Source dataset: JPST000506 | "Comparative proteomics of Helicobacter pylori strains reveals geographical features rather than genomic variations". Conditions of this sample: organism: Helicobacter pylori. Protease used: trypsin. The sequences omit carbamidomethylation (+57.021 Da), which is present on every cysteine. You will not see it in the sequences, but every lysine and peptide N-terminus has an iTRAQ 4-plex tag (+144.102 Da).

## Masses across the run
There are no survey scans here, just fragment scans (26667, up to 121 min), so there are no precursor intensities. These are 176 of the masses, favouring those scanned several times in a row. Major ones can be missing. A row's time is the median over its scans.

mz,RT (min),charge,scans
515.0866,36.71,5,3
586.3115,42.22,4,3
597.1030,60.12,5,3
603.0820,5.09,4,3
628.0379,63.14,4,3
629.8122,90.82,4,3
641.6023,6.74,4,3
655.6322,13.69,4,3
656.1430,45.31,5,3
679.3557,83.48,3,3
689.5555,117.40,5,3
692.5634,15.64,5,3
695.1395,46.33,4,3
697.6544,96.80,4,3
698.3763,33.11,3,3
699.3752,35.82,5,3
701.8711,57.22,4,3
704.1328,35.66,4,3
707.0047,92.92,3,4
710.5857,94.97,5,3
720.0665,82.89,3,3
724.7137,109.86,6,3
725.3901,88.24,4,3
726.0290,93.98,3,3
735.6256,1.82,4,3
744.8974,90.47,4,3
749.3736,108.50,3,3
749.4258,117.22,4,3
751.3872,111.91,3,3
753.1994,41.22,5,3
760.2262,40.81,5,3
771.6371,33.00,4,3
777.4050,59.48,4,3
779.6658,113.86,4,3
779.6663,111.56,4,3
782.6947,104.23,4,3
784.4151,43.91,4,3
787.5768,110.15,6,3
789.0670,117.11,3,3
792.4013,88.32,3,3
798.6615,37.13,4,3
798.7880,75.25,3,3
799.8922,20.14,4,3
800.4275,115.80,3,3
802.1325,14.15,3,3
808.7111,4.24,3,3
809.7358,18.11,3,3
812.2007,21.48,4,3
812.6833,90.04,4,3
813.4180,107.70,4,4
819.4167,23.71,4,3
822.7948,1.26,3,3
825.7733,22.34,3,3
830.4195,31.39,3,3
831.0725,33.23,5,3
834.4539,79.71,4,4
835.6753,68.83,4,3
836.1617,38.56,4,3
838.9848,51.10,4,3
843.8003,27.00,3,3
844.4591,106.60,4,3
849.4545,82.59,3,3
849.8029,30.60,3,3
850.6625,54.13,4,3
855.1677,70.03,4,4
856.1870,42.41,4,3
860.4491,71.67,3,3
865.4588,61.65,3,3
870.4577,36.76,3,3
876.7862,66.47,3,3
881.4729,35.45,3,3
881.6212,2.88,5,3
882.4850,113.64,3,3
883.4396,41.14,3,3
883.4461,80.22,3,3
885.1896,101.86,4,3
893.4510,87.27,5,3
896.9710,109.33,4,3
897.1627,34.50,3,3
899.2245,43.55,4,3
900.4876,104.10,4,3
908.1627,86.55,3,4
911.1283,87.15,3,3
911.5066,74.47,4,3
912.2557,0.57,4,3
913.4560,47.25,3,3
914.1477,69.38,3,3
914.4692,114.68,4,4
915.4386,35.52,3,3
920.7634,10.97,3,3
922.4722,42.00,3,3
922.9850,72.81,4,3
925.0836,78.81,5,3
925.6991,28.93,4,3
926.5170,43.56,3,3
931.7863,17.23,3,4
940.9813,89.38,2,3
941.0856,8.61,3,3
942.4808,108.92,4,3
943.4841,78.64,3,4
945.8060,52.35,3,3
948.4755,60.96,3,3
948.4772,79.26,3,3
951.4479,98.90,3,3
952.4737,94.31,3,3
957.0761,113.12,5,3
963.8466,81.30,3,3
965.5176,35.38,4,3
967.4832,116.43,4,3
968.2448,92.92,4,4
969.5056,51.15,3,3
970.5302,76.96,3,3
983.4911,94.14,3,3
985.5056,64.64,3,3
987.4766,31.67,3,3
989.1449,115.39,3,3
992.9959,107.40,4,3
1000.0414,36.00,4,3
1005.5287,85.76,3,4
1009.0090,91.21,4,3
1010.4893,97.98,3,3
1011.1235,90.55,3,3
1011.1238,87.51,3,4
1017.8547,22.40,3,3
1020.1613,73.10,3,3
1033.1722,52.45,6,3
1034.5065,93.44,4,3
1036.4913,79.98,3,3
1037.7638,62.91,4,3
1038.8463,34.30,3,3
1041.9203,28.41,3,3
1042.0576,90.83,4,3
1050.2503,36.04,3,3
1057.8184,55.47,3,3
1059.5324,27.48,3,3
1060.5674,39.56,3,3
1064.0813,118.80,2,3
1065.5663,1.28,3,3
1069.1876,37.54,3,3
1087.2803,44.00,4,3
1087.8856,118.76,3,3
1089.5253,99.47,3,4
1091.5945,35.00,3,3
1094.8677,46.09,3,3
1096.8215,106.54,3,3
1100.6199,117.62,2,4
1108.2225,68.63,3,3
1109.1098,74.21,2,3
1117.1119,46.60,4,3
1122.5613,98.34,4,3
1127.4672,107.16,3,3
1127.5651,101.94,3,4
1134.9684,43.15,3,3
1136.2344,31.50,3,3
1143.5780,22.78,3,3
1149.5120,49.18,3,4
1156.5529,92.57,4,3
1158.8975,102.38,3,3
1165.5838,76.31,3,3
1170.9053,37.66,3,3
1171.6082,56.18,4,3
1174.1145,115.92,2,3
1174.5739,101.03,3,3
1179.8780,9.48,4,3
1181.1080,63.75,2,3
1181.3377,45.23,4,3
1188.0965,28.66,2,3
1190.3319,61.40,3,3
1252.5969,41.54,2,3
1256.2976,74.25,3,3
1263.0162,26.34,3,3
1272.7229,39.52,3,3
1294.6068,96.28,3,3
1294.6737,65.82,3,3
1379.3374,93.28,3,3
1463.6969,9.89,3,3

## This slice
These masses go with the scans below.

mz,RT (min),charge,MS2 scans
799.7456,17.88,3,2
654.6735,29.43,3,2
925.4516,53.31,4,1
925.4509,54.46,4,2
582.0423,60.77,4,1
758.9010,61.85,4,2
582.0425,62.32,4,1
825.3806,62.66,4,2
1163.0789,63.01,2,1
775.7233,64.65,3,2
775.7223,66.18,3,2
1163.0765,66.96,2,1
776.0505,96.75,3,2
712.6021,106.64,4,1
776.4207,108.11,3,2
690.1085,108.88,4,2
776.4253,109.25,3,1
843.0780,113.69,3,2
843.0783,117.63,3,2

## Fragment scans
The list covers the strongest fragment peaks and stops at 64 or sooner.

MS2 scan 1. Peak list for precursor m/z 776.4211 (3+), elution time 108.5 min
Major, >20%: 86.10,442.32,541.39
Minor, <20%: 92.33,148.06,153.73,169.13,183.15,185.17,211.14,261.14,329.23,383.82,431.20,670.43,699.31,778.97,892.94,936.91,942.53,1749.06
Fragment annotation: 148.06 y1 +E, 261.14 y2 +I, 329.23 b2 +AI, 442.32 b3 +L, 541.39 b4 +V, 670.43 b5 +E, 942.53 b8 +SGQ, 183.15 int PL-CO, 211.14 int PL, 86.10 Imm-L/I
Plausible peptides: {"AILVESGQPVEFDEPLVVIE": "high"}

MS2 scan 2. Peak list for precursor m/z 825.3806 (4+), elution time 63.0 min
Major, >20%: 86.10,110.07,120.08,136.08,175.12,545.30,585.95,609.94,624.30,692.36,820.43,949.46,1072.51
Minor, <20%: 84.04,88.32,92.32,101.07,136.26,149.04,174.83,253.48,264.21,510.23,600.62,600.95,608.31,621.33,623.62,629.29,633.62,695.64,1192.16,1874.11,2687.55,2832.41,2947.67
Fragment annotation: no ion series assigned
Plausible peptides: unknown

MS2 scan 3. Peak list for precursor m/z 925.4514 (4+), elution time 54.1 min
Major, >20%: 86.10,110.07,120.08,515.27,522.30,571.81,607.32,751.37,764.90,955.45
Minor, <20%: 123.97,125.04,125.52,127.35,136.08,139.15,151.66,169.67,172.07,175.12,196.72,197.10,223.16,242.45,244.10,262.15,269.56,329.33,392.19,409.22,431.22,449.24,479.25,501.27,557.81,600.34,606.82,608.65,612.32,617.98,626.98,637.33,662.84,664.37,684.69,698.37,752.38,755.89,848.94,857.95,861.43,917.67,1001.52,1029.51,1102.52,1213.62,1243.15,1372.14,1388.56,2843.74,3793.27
Fragment annotation: 175.12 y1 +R, 262.15 y2 +S, 409.22 y3 +F, 522.30 y4 +I, 637.33 y5 +D, 751.37 y6 +N, 955.45 y8 +GF, 1102.52 y9 +F, 698.37 b5, 861.43 b6 +Y, 431.22 b6++, 1029.51 b8 +PA, 515.27 b8++, 571.81 b9++ +I, 1213.62 b10 +A, 607.32 b10++, 764.90 b13++ +ISD, 857.95 b15++ +VS, 617.98 b16+++ +H, 684.69 b18+++ +IS, 392.19 y3-NH3, 755.89 b13-H2O++, 848.94 b15-H2O++, 1001.52 a8, 172.07 int GN, 86.10 Imm-L/I, 110.07 Imm-H, 120.08 Imm-F, 136.08 Imm-Y
Plausible peptides: {"ENRPGYPAIAISDVSHISCVGNDFGFNDIFSR": "very high"}

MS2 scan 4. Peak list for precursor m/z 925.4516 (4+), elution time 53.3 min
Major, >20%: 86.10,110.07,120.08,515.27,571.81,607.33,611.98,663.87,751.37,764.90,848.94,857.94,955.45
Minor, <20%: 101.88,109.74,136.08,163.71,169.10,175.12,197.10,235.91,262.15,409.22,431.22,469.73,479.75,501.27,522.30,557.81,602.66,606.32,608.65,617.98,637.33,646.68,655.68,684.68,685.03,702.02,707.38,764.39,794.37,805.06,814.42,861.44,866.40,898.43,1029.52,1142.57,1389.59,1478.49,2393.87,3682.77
The same precursor as scan 3. Recurring here: that scan's b18+++, y1, y2, y3, y4, y5, y6 and y8.
Fragment annotation: 175.12 y1 +R, 262.15 y2 +S, 409.22 y3 +F, 522.30 y4 +I, 637.33 y5 +D, 751.37 y6 +N, 898.43 y7 +F, 955.45 y8 +G, 1142.57 y31+++, 861.44 b6, 431.22 b6++, 479.75 b7++ +P, 1029.52 b8 +A, 515.27 b8++, 571.81 b9++ +I, 607.33 b10++ +A, 663.87 b11++ +I, 707.38 b12++ +S, 764.90 b13++ +D, 814.42 b14++ +V, 857.94 b15++ +S, 617.98 b16+++ +H, 655.68 b17+++ +I, 684.68 b18+++ +S, 848.94 b15-H2O++, 169.10 int PA, 86.10 Imm-L/I, 110.07 Imm-H, 120.08 Imm-F, 136.08 Imm-Y
Plausible peptides: {"ENRPGYPAIAISDVSHISCVGNDFGFNDIFSR": "very high"}

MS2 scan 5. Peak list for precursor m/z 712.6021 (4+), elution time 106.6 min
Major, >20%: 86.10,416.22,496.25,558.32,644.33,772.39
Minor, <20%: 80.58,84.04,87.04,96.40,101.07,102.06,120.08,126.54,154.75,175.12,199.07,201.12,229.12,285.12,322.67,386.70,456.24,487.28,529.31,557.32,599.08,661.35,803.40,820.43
Fragment annotation: 175.12 y1 +R, 644.33 y6, 322.67 y6++, 84.04 Imm-E-H2O, 86.10 Imm-L/I, 102.06 Imm-E, 120.08 Imm-F
Plausible peptides: {"VWDSVLSEEAVLAFEYGYATAEPR at M+1": "very low", "RTHTGEKPYQCSECGKSFSR": "very low"}
More than one peptide fits the precursor and some of the fragments.

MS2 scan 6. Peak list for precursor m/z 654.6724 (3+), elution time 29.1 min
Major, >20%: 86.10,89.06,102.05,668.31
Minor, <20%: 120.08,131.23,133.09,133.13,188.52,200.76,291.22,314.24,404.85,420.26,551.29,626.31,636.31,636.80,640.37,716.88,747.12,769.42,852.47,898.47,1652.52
Fragment annotation: 291.22 y1 +K, 420.26 y2 +E, 551.29 y3 +M, 640.37 b5, 769.42 b6 +E, 898.47 b7 +E, 86.10 Imm-L/I, 102.05 Imm-E
Plausible peptides: {"LPDAVEEAIEAEMEK": "high"}

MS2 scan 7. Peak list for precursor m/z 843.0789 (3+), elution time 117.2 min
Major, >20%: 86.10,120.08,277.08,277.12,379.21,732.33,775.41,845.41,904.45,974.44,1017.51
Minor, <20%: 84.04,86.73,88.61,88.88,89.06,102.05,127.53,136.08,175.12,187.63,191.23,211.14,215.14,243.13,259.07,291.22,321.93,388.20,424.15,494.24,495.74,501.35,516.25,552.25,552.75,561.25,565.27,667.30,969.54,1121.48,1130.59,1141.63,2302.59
Fragment annotation: 175.12 y1 +R, 379.21 y3 +GF, 494.24 y4 +D, 565.27 y5 +A, 775.41 y7 +PI, 904.45 y8 +E, 388.20 b2 +QD, 516.25 b3 +Q, 732.33 b5 +TD, 845.41 b6 +I, 974.44 b7 +E, 1121.48 b8 +M(ox), 211.14 int PI, 215.14 int IE-CO, 243.13 int IE, 259.07 int EM(ox)-H2O, 277.08 int EM(ox), 277.12 int FE, 424.15 int EM(ox)F, 84.04 Imm-E-H2O, 86.10 Imm-L/I, 102.05 Imm-E, 120.08 Imm-F
Plausible peptides: {"QDQTDIEM(ox)FELLEPIADGFR": "very high"}

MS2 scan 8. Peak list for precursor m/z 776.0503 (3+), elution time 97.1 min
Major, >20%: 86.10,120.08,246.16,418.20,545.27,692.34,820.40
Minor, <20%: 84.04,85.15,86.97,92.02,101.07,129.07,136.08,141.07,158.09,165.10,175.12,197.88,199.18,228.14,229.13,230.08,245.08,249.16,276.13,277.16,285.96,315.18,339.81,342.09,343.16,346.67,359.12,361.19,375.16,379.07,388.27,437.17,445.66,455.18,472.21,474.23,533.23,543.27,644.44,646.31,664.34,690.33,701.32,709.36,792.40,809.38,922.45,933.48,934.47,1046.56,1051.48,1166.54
Fragment annotation: 175.12 y1 +R, 246.16 y2 +A, 361.19 y3 +N(deam), 418.20 y4 +G, 533.23 y5 +D, 646.31 y6 +L, 809.38 y7 +Y, 922.45 y8 +L, 1166.54 y10 +DE, 375.16 b2 +DD, 474.23 b3 +V, 545.27 b4 +A, 692.34 b5 +F, 820.40 b6 +Q, 933.48 b7 +I, 1046.56 b8 +I, 158.09 y1-NH3, 229.13 y2-NH3, 664.34 a5, 792.40 a6, 228.14 int IN, 230.08 int ND, 245.08 int DE, 249.16 int LY-CO, 276.13 int FQ, 277.16 int LY, 343.16 int IND, 359.12 int NDE, 84.04 Imm-E-H2O, 86.10 Imm-L/I, 101.07 Imm-Q, 120.08 Imm-F, 136.08 Imm-Y
Plausible peptides: {"DDVAFQIINDELYLDGN(deam)AR": "very high"}

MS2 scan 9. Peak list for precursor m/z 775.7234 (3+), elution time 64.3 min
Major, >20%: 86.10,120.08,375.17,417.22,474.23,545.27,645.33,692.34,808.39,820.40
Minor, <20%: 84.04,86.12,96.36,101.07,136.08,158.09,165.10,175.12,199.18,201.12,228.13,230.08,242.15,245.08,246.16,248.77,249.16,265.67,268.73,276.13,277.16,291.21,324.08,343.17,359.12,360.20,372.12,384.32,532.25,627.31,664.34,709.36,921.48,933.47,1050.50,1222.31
Against scan 8, this peptide measures about 0.98 Da lighter. Shared peaks include scan 8's b2, b3, b4, b5, b6, b7, y1 and y2. Shifted by that mass: scan 8's y3 to 360.20, y4 to 417.22, y5 to 532.25, y6 to 645.33, y7 to 808.39.
Fragment annotation: 175.12 y1 +R, 246.16 y2 +A, 360.20 y3 +N, 417.22 y4 +G, 532.25 y5 +D, 645.33 y6 +L, 808.39 y7 +Y, 921.48 y8 +L, 375.17 b2 +DD, 474.23 b3 +V, 545.27 b4 +A, 692.34 b5 +F, 820.40 b6 +Q, 933.47 b7 +I, 158.09 y1-NH3, 627.31 y6-H2O, 664.34 a5, 228.13 int IN, 230.08 int ND, 242.15 int QI, 245.08 int DE, 249.16 int LY-CO, 276.13 int FQ, 277.16 int LY, 359.12 int NDE, 84.04 Imm-E-H2O, 86.10 Imm-L/I, 101.07 Imm-Q, 120.08 Imm-F, 136.08 Imm-Y
Plausible peptides: {"DDVAFQIINDELYLDGNAR": "very high"}

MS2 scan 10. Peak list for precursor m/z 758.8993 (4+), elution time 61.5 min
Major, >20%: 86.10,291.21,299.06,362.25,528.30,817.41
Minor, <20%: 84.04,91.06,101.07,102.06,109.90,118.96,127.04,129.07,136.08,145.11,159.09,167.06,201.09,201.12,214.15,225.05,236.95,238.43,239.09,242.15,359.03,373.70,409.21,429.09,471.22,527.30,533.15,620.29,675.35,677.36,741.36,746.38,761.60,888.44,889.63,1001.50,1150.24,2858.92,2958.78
Fragment annotation: 291.21 y1 +K, 362.25 y2 +A, 677.36 y4 +WE, 675.35 b5, 746.38 b6 +A, 817.41 b7 +A, 888.44 b8 +A, 201.09 int AE, 201.12 int LS, 214.15 int QL-CO, 242.15 int QL, 84.04 Imm-E-H2O, 86.10 Imm-L/I, 101.07 Imm-Q, 102.06 Imm-E, 159.09 Imm-W
Plausible peptides: {"VSTDQAAAEQLSLVQAELQTQWEAK": "high"}

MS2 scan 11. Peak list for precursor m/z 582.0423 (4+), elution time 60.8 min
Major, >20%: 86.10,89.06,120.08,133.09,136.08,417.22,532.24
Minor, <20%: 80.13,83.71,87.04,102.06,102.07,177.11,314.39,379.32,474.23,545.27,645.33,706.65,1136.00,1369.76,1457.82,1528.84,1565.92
The same neutral mass as scan 9, in a different charge state, but 4 min earlier. Recurring here: that scan's b3, b4, y4, y5 and y6.
Fragment annotation: 417.22 y4, 532.24 y5 +D, 645.33 y6 +L, 474.23 b3 +DDV, 545.27 b4 +A, 86.10 Imm-L/I, 102.06 Imm-E, 120.08 Imm-F, 136.08 Imm-Y
Plausible peptides: {"DDVAFQIINDELYLDGNAR": "high"}

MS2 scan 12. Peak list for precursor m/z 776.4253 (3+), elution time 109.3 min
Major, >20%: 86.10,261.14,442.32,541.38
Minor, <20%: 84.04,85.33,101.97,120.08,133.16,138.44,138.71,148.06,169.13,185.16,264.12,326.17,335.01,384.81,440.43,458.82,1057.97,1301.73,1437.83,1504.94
The same precursor as scan 1. Shared peaks include that scan's b3, b4, y1 and y2.
Fragment annotation: 148.06 y1 +E, 261.14 y2 +I, 442.32 b3 +AIL, 541.38 b4 +V, 326.17 int PVE, 84.04 Imm-E-H2O, 86.10 Imm-L/I, 120.08 Imm-F
Plausible peptides: {"AILVESGQPVEFDEPLVVIE": "low"}

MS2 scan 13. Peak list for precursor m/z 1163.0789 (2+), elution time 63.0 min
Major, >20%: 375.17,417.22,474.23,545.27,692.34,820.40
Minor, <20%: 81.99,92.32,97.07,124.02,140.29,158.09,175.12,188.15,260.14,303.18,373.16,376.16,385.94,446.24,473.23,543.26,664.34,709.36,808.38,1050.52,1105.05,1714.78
The same neutral mass as scan 11, at another charge, but 2 min later. Recurring here: that scan's b3, b4 and y4.
Fragment annotation: 175.12 y1 +R, 417.22 y4 +GNA, 808.38 y7 +YLD, 1050.52 y9 +EL, 260.14 b1 +D, 375.17 b2 +D, 474.23 b3 +V, 545.27 b4 +A, 692.34 b5 +F, 820.40 b6 +Q, 158.09 y1-NH3, 446.24 a3, 664.34 a5
Plausible peptides: {"DDVAFQIINDELYLDGNAR": "very high"}

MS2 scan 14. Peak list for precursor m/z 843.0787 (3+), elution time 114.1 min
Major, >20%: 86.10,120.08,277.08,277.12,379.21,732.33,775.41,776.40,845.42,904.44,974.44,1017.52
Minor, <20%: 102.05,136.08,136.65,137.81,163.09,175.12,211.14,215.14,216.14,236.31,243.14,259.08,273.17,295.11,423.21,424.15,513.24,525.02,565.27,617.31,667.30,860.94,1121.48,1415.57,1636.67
Same precursor as scan 7, but 3 min earlier. Shared peaks include scan 7's b6, b7, b8, y1, y3, y5, y7 and y8.
Fragment annotation: 175.12 y1 +R, 379.21 y3 +GF, 565.27 y5 +AD, 775.41 y7 +PI, 904.44 y8 +E, 1017.52 y9 +L, 273.17 b1 +Q, 617.31 b4 +DQT, 732.33 b5 +D, 845.42 b6 +I, 974.44 b7 +E, 1121.48 b8 +M(ox), 211.14 int PI, 215.14 int IE-CO, 243.14 int IE, 259.08 int EM(ox)-H2O, 277.08 int EM(ox), 277.12 int FE, 295.11 int M(ox)F, 424.15 int EM(ox)F, 86.10 Imm-L/I, 102.05 Imm-E, 120.08 Imm-F
Plausible peptides: {"QDQTDIEM(ox)FELLEPIADGFR": "very high"}

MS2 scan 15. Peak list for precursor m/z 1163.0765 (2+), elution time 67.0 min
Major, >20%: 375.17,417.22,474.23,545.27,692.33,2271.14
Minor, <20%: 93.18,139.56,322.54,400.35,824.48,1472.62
The same neutral mass as scan 11, in a different charge state, but 6 min later. Recurring here: that scan's b3, b4 and y4.
Fragment annotation: 417.22 y4, 375.17 b2 +DD, 474.23 b3 +V, 545.27 b4 +A, 692.33 b5 +F
Plausible peptides: {"DDVAFQIINDELYLDGNAR": "high"}

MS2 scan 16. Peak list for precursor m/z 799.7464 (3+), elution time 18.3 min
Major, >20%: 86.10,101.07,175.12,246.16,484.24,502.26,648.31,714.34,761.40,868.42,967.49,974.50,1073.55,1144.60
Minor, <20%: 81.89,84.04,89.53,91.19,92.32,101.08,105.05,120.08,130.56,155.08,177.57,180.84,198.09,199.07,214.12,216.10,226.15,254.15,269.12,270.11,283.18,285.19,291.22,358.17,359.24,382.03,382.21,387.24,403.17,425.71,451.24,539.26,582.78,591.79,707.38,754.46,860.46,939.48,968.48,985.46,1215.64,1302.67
Fragment annotation: 175.12 y1 +R, 246.16 y2 +A, 359.24 y3 +L, 648.31 y5 +CE, 761.40 y6 +I, 860.46 y7 +V, 974.50 y8 +N, 1144.60 y10 +AV, 1215.64 y11 +A, 1302.67 y12 +S, 387.24 b2 +LE, 502.26 b3 +D, 714.34 b5 +PD, 868.42 b7 +PG, 967.49 b8 +V, 939.48 y18-H2O++, 484.24 b3-H2O, 155.08 int PG, 198.09 int QS-H2O, 214.12 int VN, 216.10 int QS, 254.15 int PGV, 270.11 int DPG, 382.21 int PGVQ, 403.17 int ICE, 84.04 Imm-E-H2O, 86.10 Imm-L/I, 101.07 Imm-Q
Plausible peptides: {"LEDPDPGVQSAAVNVICELAR": "very high"}

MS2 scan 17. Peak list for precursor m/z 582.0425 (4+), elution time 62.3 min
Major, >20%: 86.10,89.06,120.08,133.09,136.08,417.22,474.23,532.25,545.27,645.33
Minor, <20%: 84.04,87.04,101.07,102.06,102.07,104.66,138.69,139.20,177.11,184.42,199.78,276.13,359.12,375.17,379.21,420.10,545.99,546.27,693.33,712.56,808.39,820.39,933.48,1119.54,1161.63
Same precursor as scan 11, but 2 min later. The peaks in common include scan 11's b3, b4, y4, y5 and y6.
Fragment annotation: 417.22 y4, 532.25 y5 +D, 645.33 y6 +L, 808.39 y7 +Y, 375.17 b2 +DD, 474.23 b3 +V, 545.27 b4 +A, 820.39 b6 +FQ, 933.48 b7 +I, 359.12 int NDE, 84.04 Imm-E-H2O, 86.10 Imm-L/I, 101.07 Imm-Q, 102.06 Imm-E, 120.08 Imm-F, 136.08 Imm-Y
Plausible peptides: {"DDVAFQIINDELYLDGNAR": "very high"}

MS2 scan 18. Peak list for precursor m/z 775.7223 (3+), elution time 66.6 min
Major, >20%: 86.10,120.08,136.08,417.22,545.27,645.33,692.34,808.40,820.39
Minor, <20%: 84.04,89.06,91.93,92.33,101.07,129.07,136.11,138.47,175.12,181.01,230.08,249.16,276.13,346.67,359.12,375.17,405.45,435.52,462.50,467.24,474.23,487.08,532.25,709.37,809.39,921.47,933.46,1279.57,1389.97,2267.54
Same neutral mass as scan 13, in a different charge state, but 4 min later. Recurring here: that scan's b2, b3, b4, b5, b6, y1, y4 and y7.
Fragment annotation: 175.12 y1 +R, 417.22 y4 +GNA, 532.25 y5 +D, 645.33 y6 +L, 808.40 y7 +Y, 921.47 y8 +L, 1279.57 y11 +NDE, 375.17 b2 +DD, 474.23 b3 +V, 545.27 b4 +A, 692.34 b5 +F, 820.39 b6 +Q, 933.46 b7 +I, 230.08 int ND, 276.13 int FQ, 359.12 int NDE, 84.04 Imm-E-H2O, 86.10 Imm-L/I, 101.07 Imm-Q, 120.08 Imm-F, 136.08 Imm-Y
Plausible peptides: {"DDVAFQIINDELYLDGNAR": "very high"}

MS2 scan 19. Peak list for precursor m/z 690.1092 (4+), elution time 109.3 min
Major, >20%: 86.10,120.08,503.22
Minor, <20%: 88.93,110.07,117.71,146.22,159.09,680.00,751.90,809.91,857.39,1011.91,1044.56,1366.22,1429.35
Fragment annotation: 1044.56 y9, 751.90 y13++, 503.22 b3 +DQD, 857.39 b6 +WPA, 86.10 Imm-L/I, 110.07 Imm-H, 159.09 Imm-W
Plausible peptides: {"DQDWPALAVDLAHHLQVSEDVVR": "low"}

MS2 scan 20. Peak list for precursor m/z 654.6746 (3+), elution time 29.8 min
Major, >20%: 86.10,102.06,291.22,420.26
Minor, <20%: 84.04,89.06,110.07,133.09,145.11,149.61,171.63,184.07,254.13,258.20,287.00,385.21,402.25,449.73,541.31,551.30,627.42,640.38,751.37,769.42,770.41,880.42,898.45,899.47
The same precursor as scan 6. Shared peaks include scan 6's b5, b6, y1, y2 and y3.
Fragment annotation: 291.22 y1 +K, 420.26 y2 +E, 551.30 y3 +M, 751.37 y5 +AE, 880.42 y6 +E, 541.31 b4, 640.38 b5 +V, 769.42 b6 +E, 898.45 b7 +E, 402.25 y2-H2O, 84.04 Imm-E-H2O, 86.10 Imm-L/I, 102.06 Imm-E
Plausible peptides: {"LPDAVEEAIEAEMEK": "very high"}

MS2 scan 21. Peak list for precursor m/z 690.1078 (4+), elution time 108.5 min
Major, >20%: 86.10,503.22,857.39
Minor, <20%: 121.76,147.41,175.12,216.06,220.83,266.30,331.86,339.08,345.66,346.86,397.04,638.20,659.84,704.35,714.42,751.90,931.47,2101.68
Fragment annotation: 175.12 y1 +R, 704.35 y6, 931.47 y8 +QV, 659.84 y11++ +HHL, 751.90 y13++ +LA, 503.22 b3 +DQD, 857.39 b6 +WPA, 86.10 Imm-L/I
Plausible peptides: {"DQDWPALAVDLAHHLQVSEDVVR": "high"}

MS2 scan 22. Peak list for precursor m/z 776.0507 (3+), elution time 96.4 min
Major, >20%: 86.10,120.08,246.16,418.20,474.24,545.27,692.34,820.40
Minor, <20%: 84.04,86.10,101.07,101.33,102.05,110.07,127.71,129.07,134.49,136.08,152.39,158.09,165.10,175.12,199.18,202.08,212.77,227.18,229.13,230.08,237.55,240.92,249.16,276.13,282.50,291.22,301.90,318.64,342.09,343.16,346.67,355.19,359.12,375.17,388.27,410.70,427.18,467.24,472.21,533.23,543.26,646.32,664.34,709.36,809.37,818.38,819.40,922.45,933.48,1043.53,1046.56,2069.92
The same precursor as scan 8. Recurring here: that scan's b8, y1, y2, y4, y5, y6, y7 and y8.
Fragment annotation: 175.12 y1 +R, 246.16 y2 +A, 418.20 y4 +GN(deam), 533.23 y5 +D, 646.32 y6 +L, 809.37 y7 +Y, 922.45 y8 +L, 375.17 b2 +DD, 474.24 b3 +V, 545.27 b4 +A, 692.34 b5 +F, 820.40 b6 +Q, 933.48 b7 +I, 1046.56 b8 +I, 158.09 y1-NH3, 229.13 y2-NH3, 664.34 a5, 199.18 int II-CO, 202.08 int ND-CO, 227.18 int II, 230.08 int ND, 276.13 int FQ, 359.12 int NDE, 472.21 int INDE, 84.04 Imm-E-H2O, 86.10 Imm-L/I, 101.07 Imm-Q, 102.05 Imm-E, 120.08 Imm-F, 136.08 Imm-Y
Plausible peptides: {"DDVAFQIINDELYLDGN(deam)AR": "very high"}

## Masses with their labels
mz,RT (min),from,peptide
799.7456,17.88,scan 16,LEDPDPGVQSAAVNVICELAR
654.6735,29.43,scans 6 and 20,LPDAVEEAIEAEMEK
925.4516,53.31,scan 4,ENRPGYPAIAISDVSHISCVGNDFGFNDIFSR
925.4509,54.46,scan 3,ENRPGYPAIAISDVSHISCVGNDFGFNDIFSR
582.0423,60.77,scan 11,DDVAFQIINDELYLDGNAR
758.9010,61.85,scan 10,VSTDQAAAEQLSLVQAELQTQWEAK
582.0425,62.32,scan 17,DDVAFQIINDELYLDGNAR
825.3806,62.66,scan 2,not assigned
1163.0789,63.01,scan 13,DDVAFQIINDELYLDGNAR
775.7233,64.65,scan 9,DDVAFQIINDELYLDGNAR
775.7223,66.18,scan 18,DDVAFQIINDELYLDGNAR
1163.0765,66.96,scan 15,DDVAFQIINDELYLDGNAR
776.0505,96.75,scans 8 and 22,DDVAFQIINDELYLDGN(deam)AR
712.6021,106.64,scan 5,VWDSVLSEEAVLAFEYGYATAEPR at M+1 (only a guess)
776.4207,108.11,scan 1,AILVESGQPVEFDEPLVVIE
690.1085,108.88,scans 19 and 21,DQDWPALAVDLAHHLQVSEDVVR
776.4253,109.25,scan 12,AILVESGQPVEFDEPLVVIE (uncertain)
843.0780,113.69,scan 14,QDQTDIEM(ox)FELLEPIADGFR
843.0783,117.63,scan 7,QDQTDIEM(ox)FELLEPIADGFR